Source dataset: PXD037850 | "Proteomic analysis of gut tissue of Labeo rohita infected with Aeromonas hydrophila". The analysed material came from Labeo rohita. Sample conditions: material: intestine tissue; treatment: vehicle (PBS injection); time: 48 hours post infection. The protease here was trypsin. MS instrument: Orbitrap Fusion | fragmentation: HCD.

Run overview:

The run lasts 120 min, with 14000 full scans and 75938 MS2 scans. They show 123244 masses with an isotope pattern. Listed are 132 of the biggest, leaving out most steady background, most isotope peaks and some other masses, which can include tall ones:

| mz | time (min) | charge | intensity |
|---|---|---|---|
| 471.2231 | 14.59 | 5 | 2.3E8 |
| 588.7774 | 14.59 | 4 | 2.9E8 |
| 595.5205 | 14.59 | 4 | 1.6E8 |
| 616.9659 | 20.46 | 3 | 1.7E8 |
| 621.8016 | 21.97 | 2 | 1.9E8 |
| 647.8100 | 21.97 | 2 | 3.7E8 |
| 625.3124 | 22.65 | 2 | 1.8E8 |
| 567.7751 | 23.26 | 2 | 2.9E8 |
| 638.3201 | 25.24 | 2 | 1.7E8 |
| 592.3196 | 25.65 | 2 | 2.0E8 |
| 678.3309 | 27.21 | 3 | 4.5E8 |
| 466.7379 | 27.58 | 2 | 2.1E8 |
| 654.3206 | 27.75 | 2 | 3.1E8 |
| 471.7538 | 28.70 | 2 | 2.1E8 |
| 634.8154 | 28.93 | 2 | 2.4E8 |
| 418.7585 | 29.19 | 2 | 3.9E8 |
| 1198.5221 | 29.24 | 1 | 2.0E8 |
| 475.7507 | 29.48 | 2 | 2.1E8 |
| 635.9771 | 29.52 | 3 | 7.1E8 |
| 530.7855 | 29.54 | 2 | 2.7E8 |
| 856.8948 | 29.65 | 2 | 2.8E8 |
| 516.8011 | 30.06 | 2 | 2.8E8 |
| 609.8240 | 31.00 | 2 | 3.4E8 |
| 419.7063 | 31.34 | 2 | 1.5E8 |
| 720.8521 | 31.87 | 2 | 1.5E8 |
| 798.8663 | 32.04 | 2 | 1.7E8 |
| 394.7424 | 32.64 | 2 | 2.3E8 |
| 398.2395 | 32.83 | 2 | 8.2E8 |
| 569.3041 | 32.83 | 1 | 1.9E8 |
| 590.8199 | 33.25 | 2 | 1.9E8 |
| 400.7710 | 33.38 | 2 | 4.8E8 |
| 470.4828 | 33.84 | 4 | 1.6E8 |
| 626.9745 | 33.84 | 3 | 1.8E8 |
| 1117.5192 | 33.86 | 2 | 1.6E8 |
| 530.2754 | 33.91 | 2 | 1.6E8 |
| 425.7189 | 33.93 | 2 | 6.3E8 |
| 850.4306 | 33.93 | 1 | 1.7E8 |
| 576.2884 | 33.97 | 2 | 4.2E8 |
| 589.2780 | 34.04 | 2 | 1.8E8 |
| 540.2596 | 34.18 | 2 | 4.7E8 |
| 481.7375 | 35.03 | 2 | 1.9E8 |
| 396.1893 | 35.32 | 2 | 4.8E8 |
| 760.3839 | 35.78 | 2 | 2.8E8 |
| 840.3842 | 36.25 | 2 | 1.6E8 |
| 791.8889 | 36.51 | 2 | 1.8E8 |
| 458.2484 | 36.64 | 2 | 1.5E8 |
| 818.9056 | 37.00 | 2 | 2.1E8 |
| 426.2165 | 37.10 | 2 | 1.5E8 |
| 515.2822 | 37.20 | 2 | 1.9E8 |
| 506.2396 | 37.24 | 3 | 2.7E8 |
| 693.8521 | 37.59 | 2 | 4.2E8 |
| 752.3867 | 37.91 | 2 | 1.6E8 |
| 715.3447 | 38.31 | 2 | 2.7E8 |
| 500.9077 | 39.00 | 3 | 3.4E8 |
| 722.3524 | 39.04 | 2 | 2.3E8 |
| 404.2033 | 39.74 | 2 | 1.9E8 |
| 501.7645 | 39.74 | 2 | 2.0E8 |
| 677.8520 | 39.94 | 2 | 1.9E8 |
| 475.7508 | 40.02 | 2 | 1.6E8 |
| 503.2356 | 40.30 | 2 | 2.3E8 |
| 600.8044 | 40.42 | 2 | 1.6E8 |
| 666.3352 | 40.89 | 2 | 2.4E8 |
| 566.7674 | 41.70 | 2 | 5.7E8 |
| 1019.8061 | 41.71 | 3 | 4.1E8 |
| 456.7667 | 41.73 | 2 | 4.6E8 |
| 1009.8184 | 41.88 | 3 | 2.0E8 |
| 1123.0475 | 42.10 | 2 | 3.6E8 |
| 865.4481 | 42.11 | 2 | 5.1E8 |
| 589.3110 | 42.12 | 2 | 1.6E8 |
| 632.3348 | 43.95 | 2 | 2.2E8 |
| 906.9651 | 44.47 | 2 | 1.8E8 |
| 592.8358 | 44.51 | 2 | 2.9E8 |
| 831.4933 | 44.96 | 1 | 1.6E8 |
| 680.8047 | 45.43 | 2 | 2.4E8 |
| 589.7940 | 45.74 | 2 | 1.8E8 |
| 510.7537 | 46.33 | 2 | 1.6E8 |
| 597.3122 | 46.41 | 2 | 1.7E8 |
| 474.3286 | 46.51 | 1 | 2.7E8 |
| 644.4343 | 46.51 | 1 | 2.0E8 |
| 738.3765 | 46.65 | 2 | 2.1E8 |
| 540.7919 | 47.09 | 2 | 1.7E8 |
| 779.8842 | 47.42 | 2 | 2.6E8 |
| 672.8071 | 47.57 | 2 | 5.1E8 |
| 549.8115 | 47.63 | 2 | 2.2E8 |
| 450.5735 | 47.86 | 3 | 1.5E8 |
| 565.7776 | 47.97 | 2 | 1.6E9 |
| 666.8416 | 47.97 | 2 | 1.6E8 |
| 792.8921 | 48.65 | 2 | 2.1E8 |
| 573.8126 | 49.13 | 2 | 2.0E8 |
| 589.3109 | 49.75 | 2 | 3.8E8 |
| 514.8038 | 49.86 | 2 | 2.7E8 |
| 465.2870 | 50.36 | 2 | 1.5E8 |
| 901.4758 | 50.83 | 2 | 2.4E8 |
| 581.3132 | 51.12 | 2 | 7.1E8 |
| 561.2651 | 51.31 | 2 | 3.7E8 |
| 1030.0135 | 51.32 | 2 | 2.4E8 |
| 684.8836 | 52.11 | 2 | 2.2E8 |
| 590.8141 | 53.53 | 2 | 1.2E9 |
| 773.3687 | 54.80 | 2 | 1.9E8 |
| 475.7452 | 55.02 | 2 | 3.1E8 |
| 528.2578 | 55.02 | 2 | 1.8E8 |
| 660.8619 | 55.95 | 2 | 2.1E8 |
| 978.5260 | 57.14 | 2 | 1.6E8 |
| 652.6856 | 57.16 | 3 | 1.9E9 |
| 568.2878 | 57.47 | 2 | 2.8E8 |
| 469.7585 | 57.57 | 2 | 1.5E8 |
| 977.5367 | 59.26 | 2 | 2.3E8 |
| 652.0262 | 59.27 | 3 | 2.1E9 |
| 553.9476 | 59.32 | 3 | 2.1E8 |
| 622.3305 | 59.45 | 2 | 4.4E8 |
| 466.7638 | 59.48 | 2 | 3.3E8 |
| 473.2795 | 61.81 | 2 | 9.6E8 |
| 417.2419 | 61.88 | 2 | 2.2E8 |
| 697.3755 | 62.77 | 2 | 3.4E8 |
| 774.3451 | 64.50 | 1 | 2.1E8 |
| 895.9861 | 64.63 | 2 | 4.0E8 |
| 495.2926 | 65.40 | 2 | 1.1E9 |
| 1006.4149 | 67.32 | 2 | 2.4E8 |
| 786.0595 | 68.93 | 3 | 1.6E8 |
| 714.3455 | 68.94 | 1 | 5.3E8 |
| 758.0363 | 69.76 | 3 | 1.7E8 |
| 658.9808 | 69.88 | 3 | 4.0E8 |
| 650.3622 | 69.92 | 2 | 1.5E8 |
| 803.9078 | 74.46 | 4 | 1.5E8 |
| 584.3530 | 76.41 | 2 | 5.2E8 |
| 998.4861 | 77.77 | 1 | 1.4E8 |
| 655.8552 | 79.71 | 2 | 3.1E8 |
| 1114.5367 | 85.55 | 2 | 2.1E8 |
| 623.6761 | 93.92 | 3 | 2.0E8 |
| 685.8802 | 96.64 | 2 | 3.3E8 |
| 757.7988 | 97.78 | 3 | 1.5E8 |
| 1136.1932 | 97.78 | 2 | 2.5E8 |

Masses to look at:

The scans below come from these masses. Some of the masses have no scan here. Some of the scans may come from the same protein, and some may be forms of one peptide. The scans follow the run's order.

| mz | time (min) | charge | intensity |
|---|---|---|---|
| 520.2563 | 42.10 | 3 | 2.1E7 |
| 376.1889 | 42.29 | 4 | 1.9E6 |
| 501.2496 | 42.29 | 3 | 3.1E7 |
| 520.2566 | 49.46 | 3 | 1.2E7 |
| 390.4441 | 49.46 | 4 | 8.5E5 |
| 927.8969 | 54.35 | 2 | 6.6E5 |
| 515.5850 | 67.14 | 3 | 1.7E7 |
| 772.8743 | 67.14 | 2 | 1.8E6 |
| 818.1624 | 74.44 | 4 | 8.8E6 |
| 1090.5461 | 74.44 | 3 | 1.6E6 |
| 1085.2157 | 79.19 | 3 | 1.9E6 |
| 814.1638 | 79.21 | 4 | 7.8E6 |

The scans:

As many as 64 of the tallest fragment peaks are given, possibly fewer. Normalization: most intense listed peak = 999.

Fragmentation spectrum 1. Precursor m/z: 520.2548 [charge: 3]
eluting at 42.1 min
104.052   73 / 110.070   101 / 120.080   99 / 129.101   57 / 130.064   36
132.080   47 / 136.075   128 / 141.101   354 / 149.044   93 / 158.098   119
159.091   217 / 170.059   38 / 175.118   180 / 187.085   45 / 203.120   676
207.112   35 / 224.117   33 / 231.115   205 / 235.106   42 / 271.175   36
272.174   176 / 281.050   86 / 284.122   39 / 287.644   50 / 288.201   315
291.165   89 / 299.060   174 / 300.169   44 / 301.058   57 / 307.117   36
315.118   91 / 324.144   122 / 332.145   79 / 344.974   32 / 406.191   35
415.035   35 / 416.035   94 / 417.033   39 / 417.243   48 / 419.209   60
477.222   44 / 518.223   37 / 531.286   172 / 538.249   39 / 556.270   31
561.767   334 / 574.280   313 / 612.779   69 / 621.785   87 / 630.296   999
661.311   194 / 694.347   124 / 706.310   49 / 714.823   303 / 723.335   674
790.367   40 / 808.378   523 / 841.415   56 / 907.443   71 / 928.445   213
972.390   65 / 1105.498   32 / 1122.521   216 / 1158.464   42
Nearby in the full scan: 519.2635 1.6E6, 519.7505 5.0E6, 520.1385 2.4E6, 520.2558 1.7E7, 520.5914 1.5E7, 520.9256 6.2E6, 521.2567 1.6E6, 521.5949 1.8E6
Ions assigned: none made
ID: no confident match

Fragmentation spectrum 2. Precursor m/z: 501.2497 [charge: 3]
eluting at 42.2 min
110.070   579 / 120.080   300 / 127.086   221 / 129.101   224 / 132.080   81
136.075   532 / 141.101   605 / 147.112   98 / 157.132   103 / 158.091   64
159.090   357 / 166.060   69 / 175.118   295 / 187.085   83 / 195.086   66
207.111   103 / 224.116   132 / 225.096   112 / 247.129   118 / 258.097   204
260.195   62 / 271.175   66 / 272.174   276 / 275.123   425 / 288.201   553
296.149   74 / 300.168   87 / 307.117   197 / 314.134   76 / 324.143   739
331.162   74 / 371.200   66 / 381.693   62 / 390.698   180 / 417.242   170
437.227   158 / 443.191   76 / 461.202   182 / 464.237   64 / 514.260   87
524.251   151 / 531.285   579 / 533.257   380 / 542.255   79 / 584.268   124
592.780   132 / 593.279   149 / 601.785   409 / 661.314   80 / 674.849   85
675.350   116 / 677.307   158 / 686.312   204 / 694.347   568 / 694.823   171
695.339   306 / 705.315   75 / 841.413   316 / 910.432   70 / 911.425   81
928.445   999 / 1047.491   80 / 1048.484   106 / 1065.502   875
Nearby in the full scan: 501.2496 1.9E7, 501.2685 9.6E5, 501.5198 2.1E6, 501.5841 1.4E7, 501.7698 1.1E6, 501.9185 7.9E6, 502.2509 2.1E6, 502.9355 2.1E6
Ions assigned: 175.118 is y1 +R, 288.201 is y2 +L, 417.242 is y3 +E, 531.285 is y4 +N, 694.347 is y5 +Y, 841.413 is y6 +F, 928.445 is y7 +S, 1065.502 is y8 +H, 533.257 is y8^2, 601.785 is y9^2 +H, 694.823 is y10^2 +W, 300.168 is b2 +IW, 437.227 is b3 +H, 661.314 is b5 +HS, 331.162 is b5^2, 158.091 is y1-NH3, 271.175 is y2-NH3, 514.260 is y4-NH3, 910.432 is y7-H2O, 911.425 is y7-NH3, 1047.491 is y8-H2O, 1048.484 is y8-NH3, 524.251 is y8-H2O^2, 592.780 is y9-H2O^2, 686.312 is y10-NH3^2, 272.174 is a2, 225.096 is internal-HS, 247.129 is internal-HH-CO, 275.123 is internal-HH, 296.149 is internal-WH-CO, 324.143 is internal-WH, 461.202 is internal-WHH, 110.070 is immonium H, 120.080 is immonium F, 136.075 is immonium Y, 159.090 is immonium W, 593.279 is y9-H2O^2 iso1
ID: IWHHSFYNELR - near certain, 99%
From: a variant or close relative of Alpha cardiac muscle 1 (ROHU_005639, A0A498N1X7)

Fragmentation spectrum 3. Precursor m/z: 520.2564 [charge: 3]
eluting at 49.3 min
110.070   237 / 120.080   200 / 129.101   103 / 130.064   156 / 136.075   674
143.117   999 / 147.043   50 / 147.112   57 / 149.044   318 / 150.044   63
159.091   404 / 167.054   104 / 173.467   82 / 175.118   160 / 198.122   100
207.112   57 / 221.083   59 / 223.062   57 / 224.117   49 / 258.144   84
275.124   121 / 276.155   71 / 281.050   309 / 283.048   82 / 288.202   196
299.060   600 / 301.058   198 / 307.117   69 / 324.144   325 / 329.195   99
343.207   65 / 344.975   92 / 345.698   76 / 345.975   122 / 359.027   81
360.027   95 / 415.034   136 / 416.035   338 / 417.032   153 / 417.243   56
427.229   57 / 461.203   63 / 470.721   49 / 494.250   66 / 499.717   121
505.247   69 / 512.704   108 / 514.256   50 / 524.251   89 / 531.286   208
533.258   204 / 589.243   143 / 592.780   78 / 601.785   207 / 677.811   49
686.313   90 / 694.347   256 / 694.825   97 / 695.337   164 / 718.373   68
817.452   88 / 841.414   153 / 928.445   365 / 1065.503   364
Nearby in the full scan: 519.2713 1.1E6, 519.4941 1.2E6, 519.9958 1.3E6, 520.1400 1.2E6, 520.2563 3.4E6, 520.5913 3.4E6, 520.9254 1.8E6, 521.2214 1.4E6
Against scan 2, the neutral mass is about 57.02 Da heavier. Shared peaks include scan 2's y4, y5, y6, y7, y8, y8^2, y9^2 and y10^2. Moved by the same mass: that scan's b3 to 494.250.
Ions assigned: 175.118 is y1 +R, 288.202 is y2 +L, 417.243 is y3 +E, 531.286 is y4 +N, 694.347 is y5 +Y, 841.414 is y6 +F, 928.445 is y7 +S, 1065.503 is y8 +H, 533.258 is y8^2, 601.785 is y9^2 +H, 694.825 is y10^2 +W, 494.250 is b3 +[+57.0215]-IWH, 524.251 is y8-H2O^2, 592.780 is y9-H2O^2, 686.313 is y10-NH3^2, 143.117 is a1, 329.195 is a2, 275.124 is internal-HH, 324.144 is internal-WH, 461.203 is internal-WHH, 110.070 is immonium H, 120.080 is immonium F, 136.075 is immonium Y, 159.091 is immonium W
ID: [+57.0215]-IWHHSFYNELR - likely, 75%
From: a variant or close relative of Alpha cardiac muscle 1 (ROHU_005639, A0A498N1X7), if the peptide is right

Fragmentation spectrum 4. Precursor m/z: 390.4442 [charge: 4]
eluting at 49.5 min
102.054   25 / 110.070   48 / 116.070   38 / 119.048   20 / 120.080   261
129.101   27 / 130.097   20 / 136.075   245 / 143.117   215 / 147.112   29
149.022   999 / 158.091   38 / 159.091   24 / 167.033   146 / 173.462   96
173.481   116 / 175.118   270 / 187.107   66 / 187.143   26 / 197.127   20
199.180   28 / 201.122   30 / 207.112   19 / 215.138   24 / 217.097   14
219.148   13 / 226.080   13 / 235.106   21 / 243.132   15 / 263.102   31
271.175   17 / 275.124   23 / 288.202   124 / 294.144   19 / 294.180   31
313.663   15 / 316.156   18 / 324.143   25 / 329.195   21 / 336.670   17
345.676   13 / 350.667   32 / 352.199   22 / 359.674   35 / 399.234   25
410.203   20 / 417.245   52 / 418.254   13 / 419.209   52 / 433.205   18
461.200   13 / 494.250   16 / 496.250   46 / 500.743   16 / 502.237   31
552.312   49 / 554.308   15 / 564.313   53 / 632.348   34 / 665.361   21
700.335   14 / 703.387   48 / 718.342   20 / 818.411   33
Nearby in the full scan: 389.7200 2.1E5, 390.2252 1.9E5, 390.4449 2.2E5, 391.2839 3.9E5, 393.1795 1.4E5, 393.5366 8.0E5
Relative to scan 2, the neutral mass is about 57.02 Da heavier. Recurring here: scan 2's y1, y2 and y3. Shifted by that mass, divided by the ion's charge: that scan's b3 to 494.250, b5 to 718.342, b5^2 to 359.674.
Ions assigned: 175.118 is y1 +R, 288.202 is y2 +L, 417.245 is y3 +E, 494.250 is b3 +[+57.0215]-IWH, 316.156 is b4^2 +H, 718.342 is b5 +S, 359.674 is b5^2, 433.205 is b6^2 +F, 158.091 is y1-NH3, 271.175 is y2-NH3, 399.234 is y3-H2O, 700.335 is b5-H2O, 350.667 is b5-H2O^2, 143.117 is a1, 329.195 is a2, 461.200 is internal-WHH, 102.054 is immonium E, 110.070 is immonium H, 120.080 is immonium F, 136.075 is immonium Y, 159.091 is immonium W
ID: [+57.0215]-IWHHSFYNELR - toss-up, 60%; alternatively IWH[+57.0215]HSFYNELR - long shot, 10%
From: a variant or close relative of Alpha cardiac muscle 1 (ROHU_005639, A0A498N1X7), if the peptide is right

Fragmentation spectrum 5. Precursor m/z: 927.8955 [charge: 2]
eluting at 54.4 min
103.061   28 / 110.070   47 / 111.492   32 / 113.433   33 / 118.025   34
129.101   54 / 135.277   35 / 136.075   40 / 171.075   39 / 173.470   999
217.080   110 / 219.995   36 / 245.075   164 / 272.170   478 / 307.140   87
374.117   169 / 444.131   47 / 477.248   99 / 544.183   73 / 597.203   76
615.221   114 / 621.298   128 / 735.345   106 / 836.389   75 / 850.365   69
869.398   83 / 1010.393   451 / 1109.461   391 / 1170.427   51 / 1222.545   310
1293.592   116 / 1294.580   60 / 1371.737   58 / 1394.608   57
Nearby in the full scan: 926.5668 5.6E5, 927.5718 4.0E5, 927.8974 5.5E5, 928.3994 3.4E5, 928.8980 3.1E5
Ions assigned: 307.140 is y2 +C[+57.0215]K, 477.248 is y4 +GL, 621.298 is y6 +GS, 735.345 is y7 +N, 850.365 is y8 +D, 1010.393 is y9 +C[+57.0215], 1109.461 is y10 +V, 1222.545 is y11 +L, 1293.592 is y12 +A, 245.075 is b2 +DE, 374.117 is b3 +E, 129.101 is y1-H2O, 544.183 is b5-H2O, 615.221 is b6-H2O, 217.080 is a2
ID: DEESTALVC[+57.0215]DNGSGLC[+57.0215]K - near certain, 99%
From: a variant or close relative of Alpha cardiac muscle 1 (ROHU_005639, A0A498N1X7)

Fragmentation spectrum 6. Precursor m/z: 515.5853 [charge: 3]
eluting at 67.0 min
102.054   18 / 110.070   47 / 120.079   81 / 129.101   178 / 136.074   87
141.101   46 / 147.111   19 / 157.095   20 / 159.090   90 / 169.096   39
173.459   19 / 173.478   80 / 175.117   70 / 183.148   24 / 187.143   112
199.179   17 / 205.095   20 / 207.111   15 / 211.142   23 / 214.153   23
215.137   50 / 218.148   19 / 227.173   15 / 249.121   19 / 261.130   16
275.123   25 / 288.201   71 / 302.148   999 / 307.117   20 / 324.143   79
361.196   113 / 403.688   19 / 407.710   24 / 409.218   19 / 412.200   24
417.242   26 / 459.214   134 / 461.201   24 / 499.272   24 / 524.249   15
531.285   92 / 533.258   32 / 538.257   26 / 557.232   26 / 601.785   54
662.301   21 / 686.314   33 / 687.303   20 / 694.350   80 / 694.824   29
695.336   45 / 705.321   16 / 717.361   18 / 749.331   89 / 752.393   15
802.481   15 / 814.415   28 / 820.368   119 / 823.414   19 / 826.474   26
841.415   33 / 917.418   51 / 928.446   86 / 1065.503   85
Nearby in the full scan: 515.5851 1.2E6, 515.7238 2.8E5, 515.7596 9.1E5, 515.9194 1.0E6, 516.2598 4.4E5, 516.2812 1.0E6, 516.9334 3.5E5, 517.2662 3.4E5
Relative to scan 2, the neutral mass is about 43.01 Da heavier. Recurring here: scan 2's y4, y5, y6, y7, y8, y8^2, y9^2 and y10^2.
Ions assigned: 175.117 is y1 +R, 288.201 is y2 +L, 417.242 is y3 +E, 531.285 is y4 +N, 694.350 is y5 +Y, 841.415 is y6 +F, 928.446 is y7 +S, 1065.503 is y8 +H, 533.258 is y8^2, 601.785 is y9^2 +H, 694.824 is y10^2 +W, 157.095 is b1 +[+43.0058]-I, 524.249 is y8-H2O^2, 686.314 is b5-H2O, 129.101 is a1, 461.201 is internal-WHH, 102.054 is immonium E, 110.070 is immonium H, 120.079 is immonium F, 136.074 is immonium Y, 159.090 is immonium W
ID: [+43.0058]-IWHHSFYNELR - very likely, 85%
From: a variant or close relative of Alpha cardiac muscle 1 (ROHU_005639, A0A498N1X7)

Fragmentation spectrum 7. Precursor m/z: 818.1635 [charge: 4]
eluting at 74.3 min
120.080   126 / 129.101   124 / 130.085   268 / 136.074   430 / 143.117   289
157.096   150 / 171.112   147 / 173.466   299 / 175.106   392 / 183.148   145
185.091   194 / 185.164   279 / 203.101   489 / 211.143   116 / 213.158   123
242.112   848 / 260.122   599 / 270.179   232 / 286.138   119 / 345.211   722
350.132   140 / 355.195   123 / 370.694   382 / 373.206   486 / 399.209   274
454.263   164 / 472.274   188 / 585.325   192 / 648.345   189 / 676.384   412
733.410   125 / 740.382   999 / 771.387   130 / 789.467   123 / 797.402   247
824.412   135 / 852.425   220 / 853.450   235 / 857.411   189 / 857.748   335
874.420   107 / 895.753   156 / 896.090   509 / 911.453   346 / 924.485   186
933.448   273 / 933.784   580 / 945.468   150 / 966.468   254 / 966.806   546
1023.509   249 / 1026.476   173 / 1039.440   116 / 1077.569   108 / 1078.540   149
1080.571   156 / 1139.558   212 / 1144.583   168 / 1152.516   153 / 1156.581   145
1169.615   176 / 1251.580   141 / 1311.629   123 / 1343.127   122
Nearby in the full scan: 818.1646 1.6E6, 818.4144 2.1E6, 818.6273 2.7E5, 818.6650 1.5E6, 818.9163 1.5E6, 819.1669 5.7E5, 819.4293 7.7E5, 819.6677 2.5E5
Ions assigned: none made
ID: unknown

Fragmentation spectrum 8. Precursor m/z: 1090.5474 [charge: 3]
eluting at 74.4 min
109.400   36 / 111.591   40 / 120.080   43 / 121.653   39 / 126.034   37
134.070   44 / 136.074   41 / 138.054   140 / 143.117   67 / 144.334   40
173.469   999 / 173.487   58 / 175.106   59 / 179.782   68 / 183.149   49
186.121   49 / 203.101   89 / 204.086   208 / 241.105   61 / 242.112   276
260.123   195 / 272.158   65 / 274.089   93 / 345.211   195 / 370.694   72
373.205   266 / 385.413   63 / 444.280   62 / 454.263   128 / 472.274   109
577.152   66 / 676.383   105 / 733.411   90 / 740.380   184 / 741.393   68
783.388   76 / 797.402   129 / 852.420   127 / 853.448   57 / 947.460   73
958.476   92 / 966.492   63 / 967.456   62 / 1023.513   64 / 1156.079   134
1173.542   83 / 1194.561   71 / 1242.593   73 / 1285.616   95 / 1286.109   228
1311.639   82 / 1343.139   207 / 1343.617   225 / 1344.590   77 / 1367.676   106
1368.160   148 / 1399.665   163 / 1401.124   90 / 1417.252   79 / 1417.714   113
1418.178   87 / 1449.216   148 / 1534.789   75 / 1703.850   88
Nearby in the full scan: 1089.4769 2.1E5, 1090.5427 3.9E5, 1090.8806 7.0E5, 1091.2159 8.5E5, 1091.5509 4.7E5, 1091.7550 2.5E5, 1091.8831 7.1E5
Ions assigned: 740.380 is y6, 370.694 is y6^2, 853.448 is y7 +L, 1703.850 is y14, 852.420 is y14^2, 1156.079 is y20^2, 1285.616 is y23^2 +SGD, 1343.139 is y24^2 +D, 1399.665 is y25^2 +L, 1449.216 is y26^2 +V, 203.101 is b2 +TT, 260.123 is b3 +G, 373.205 is b4 +I, 472.274 is b5 +V, 1173.542 is b22^2, 1418.178 is b27^2, 676.383 is y6-CH4SO, 1367.676 is y25-CH4SO^2, 242.112 is b3-H2O, 454.263 is b5-H2O, 175.106 is a2, 345.211 is a4, 444.280 is a5, 272.158 is internal-TGI, 136.074 is immonium Y, 1286.109 is y23^2 iso1
ID: TTGIVLDSGDGVTHNVPIYE[+57.0215]GYALPHAIM[+15.9949]R - long shot, 20%; alternatively TTGIVLDSGDGVTHNVPIYEGYALPH[+57.0215]AIM[+15.9949]R - long shot, 10%; alternatively TTGIVLDSGDGVTHNVPIYE[+57.0215]GYALP[+15.9949]HAIMR - long shot, 5%
From: Alpha cardiac muscle 1 (ROHU_005639, A0A498N1X7), if the peptide is right

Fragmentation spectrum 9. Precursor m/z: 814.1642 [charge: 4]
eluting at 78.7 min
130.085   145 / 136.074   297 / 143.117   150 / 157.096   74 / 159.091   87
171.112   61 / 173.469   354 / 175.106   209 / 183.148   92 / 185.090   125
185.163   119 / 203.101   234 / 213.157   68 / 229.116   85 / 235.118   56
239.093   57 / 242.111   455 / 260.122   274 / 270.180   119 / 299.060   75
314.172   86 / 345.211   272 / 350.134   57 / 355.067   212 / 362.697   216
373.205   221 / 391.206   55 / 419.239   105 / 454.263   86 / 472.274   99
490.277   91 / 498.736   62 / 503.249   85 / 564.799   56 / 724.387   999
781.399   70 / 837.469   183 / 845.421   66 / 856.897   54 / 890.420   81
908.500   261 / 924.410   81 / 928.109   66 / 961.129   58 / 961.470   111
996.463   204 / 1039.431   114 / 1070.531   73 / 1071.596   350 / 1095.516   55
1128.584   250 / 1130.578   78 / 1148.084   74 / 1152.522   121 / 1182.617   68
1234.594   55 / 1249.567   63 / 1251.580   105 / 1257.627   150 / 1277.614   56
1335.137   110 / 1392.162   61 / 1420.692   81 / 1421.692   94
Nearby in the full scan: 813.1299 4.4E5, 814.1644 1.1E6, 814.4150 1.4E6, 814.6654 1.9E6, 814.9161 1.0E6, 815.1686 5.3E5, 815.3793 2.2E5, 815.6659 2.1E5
Ions assigned: 419.239 is y3 +IMR, 490.277 is y4 +A, 314.172 is y5^2 +H, 724.387 is y6 +P, 362.697 is y6^2, 837.469 is y7 +L, 908.500 is y8 +A, 1128.584 is y10 +GY, 564.799 is y10^2, 1257.627 is y11 +E, 1420.692 is y12 +Y, 1148.084 is y20^2, 1277.614 is y23^2 +SGD, 1335.137 is y24^2 +D, 890.420 is y24^3, 928.109 is y25^3 +L, 961.129 is y26^3 +V, 203.101 is b2 +TT, 260.122 is b3 +G, 373.205 is b4 +I, 472.274 is b5 +V, 185.090 is b2-H2O, 242.111 is b3-H2O, 454.263 is b5-H2O, 175.106 is a2, 345.211 is a4, 143.117 is internal-GI-CO, 157.096 is internal-GV, 171.112 is internal-GI, 185.163 is internal-IV-CO, 213.157 is internal-IV, 229.116 is internal-LD, 235.118 is internal-PH, 270.180 is internal-GIV, 350.134 is internal-YEG, 503.249 is internal-PIYE, 136.074 is immonium Y, 961.470 is y26^3 iso1, 1421.692 is y12 iso1
ID: TTGIVLDSGDGVTH[+57.0215]NVPIYEGYALPHAIMR - toss-up, 60%
From: Alpha cardiac muscle 1 (ROHU_005639, A0A498N1X7), if the peptide is right

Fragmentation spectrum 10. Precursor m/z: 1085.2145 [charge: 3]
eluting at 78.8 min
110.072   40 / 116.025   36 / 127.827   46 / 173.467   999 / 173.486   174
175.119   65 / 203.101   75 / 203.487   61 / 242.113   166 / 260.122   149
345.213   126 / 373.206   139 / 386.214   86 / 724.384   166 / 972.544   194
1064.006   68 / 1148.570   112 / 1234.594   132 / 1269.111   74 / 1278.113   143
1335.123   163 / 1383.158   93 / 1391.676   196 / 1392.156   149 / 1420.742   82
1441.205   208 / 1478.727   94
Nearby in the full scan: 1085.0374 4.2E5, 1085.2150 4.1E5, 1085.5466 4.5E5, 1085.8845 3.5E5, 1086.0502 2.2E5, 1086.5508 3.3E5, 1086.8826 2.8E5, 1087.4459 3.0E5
Ions assigned: 175.119 is y1 +R, 724.384 is y6, 1335.123 is y24^2, 1391.676 is y25^2 +L, 1441.205 is y26^2 +V, 203.101 is b2 +TT, 260.122 is b3 +G, 373.206 is b4 +I, 1269.111 is y23-NH3^2, 1383.158 is y25-NH3^2, 242.113 is b3-H2O, 345.213 is a4, 110.072 is immonium H
ID: TTGIVLDSGDGVTH[+57.0215]NVPIYEGYALPHAIMR - long shot, 25%; alternatively TTGIVLDSGDGVTHNVPIYE[+57.0215]GYALPHAIMR - long shot, 5%
From: Alpha cardiac muscle 1 (ROHU_005639, A0A498N1X7), if the peptide is right

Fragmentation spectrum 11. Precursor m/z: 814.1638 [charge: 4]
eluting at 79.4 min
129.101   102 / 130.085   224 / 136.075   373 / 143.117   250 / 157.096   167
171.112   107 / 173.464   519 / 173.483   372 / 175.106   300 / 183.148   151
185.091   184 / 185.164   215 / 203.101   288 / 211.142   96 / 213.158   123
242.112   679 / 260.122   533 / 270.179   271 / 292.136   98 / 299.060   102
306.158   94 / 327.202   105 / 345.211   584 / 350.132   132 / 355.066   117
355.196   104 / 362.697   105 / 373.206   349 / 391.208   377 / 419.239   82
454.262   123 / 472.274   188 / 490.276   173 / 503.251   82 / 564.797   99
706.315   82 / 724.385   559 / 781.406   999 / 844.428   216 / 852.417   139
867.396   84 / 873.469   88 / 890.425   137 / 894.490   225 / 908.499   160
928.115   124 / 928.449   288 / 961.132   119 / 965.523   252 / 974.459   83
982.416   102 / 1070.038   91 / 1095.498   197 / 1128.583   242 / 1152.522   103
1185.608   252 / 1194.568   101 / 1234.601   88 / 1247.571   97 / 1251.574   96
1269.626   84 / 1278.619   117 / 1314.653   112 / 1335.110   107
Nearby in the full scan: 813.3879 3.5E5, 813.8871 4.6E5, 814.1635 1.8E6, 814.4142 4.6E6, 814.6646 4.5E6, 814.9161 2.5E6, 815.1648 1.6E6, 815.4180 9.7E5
Ions assigned: 306.158 is y2 +MR, 419.239 is y3 +I, 490.276 is y4 +A, 781.406 is y6 +PH[+57.0215], 391.208 is y6^2, 894.490 is y7 +L, 965.523 is y8 +A, 1128.583 is y9 +Y, 564.797 is y9^2, 1185.608 is y10 +G, 1314.653 is y11 +E, 1070.038 is y18^2, 890.425 is y24^3, 928.115 is y25^3 +L, 961.132 is y26^3 +V, 203.101 is b2 +TT, 260.122 is b3 +G, 373.206 is b4 +I, 472.274 is b5 +V, 844.428 is b9, 185.091 is b2-H2O, 242.112 is b3-H2O, 355.196 is b4-H2O, 454.262 is b5-H2O, 175.106 is a2, 345.211 is a4, 129.101 is internal-GV-CO, 143.117 is internal-GI-CO, 157.096 is internal-GV, 171.112 is internal-GI, 183.148 is internal-PI-CO, 185.164 is internal-IV-CO, 211.142 is internal-PI, 213.158 is internal-IV, 270.179 is internal-GIV, 292.136 is internal-PH[+57.0215], 350.132 is internal-YEG, 136.075 is immonium Y, 928.449 is y25^3 iso1
ID: TTGIVLDSGDGVTHNVPIYEGYALPH[+57.0215]AIMR - likely, 70%
From: Alpha cardiac muscle 1 (ROHU_005639, A0A498N1X7), if the peptide is right

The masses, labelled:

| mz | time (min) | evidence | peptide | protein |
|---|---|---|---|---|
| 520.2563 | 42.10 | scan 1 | unlabelled | - |
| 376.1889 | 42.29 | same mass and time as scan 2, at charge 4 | IWHHSFYNELR | a variant or close relative of Alpha cardiac muscle 1 (A0A498N1X7) |
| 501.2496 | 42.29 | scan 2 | IWHHSFYNELR | a variant or close relative of Alpha cardiac muscle 1 (A0A498N1X7) |
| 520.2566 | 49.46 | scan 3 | [+57.0215]-IWHHSFYNELR (uncertain) | a variant or close relative of Alpha cardiac muscle 1 (A0A498N1X7), if the peptide is right |
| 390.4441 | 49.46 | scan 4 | [+57.0215]-IWHHSFYNELR (uncertain) | a variant or close relative of Alpha cardiac muscle 1 (A0A498N1X7), if the peptide is right |
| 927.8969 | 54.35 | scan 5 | DEESTALVC[+57.0215]DNGSGLC[+57.0215]K | a variant or close relative of Alpha cardiac muscle 1 (A0A498N1X7) |
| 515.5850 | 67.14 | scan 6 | [+43.0058]-IWHHSFYNELR | a variant or close relative of Alpha cardiac muscle 1 (A0A498N1X7) |
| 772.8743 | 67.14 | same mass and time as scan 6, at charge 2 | [+43.0058]-IWHHSFYNELR | a variant or close relative of Alpha cardiac muscle 1 (A0A498N1X7) |
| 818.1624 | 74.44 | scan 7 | unlabelled | - |
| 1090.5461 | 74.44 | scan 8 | TTGIVLDSGDGVTHNVPIYE[+57.0215]GYALPHAIM[+15.9949]R (only a guess) | Alpha cardiac muscle 1 (A0A498N1X7), if the peptide is right |
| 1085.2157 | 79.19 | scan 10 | TTGIVLDSGDGVTH[+57.0215]NVPIYEGYALPHAIMR (only a guess) | Alpha cardiac muscle 1 (A0A498N1X7), if the peptide is right |
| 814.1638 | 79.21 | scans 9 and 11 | TTGIVLDSGDGVTHNVPIYEGYALPH[+57.0215]AIMR (uncertain) | Alpha cardiac muscle 1 (A0A498N1X7), if the peptide is right |

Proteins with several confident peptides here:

- Scans 2, 5 and 6: 2 peptides of Alpha cardiac muscle 1 (ROHU_005639, A0A498N1X7) or of its close relatives. Scans 3, 4, 8, 9, 10 and 11 may belong here too.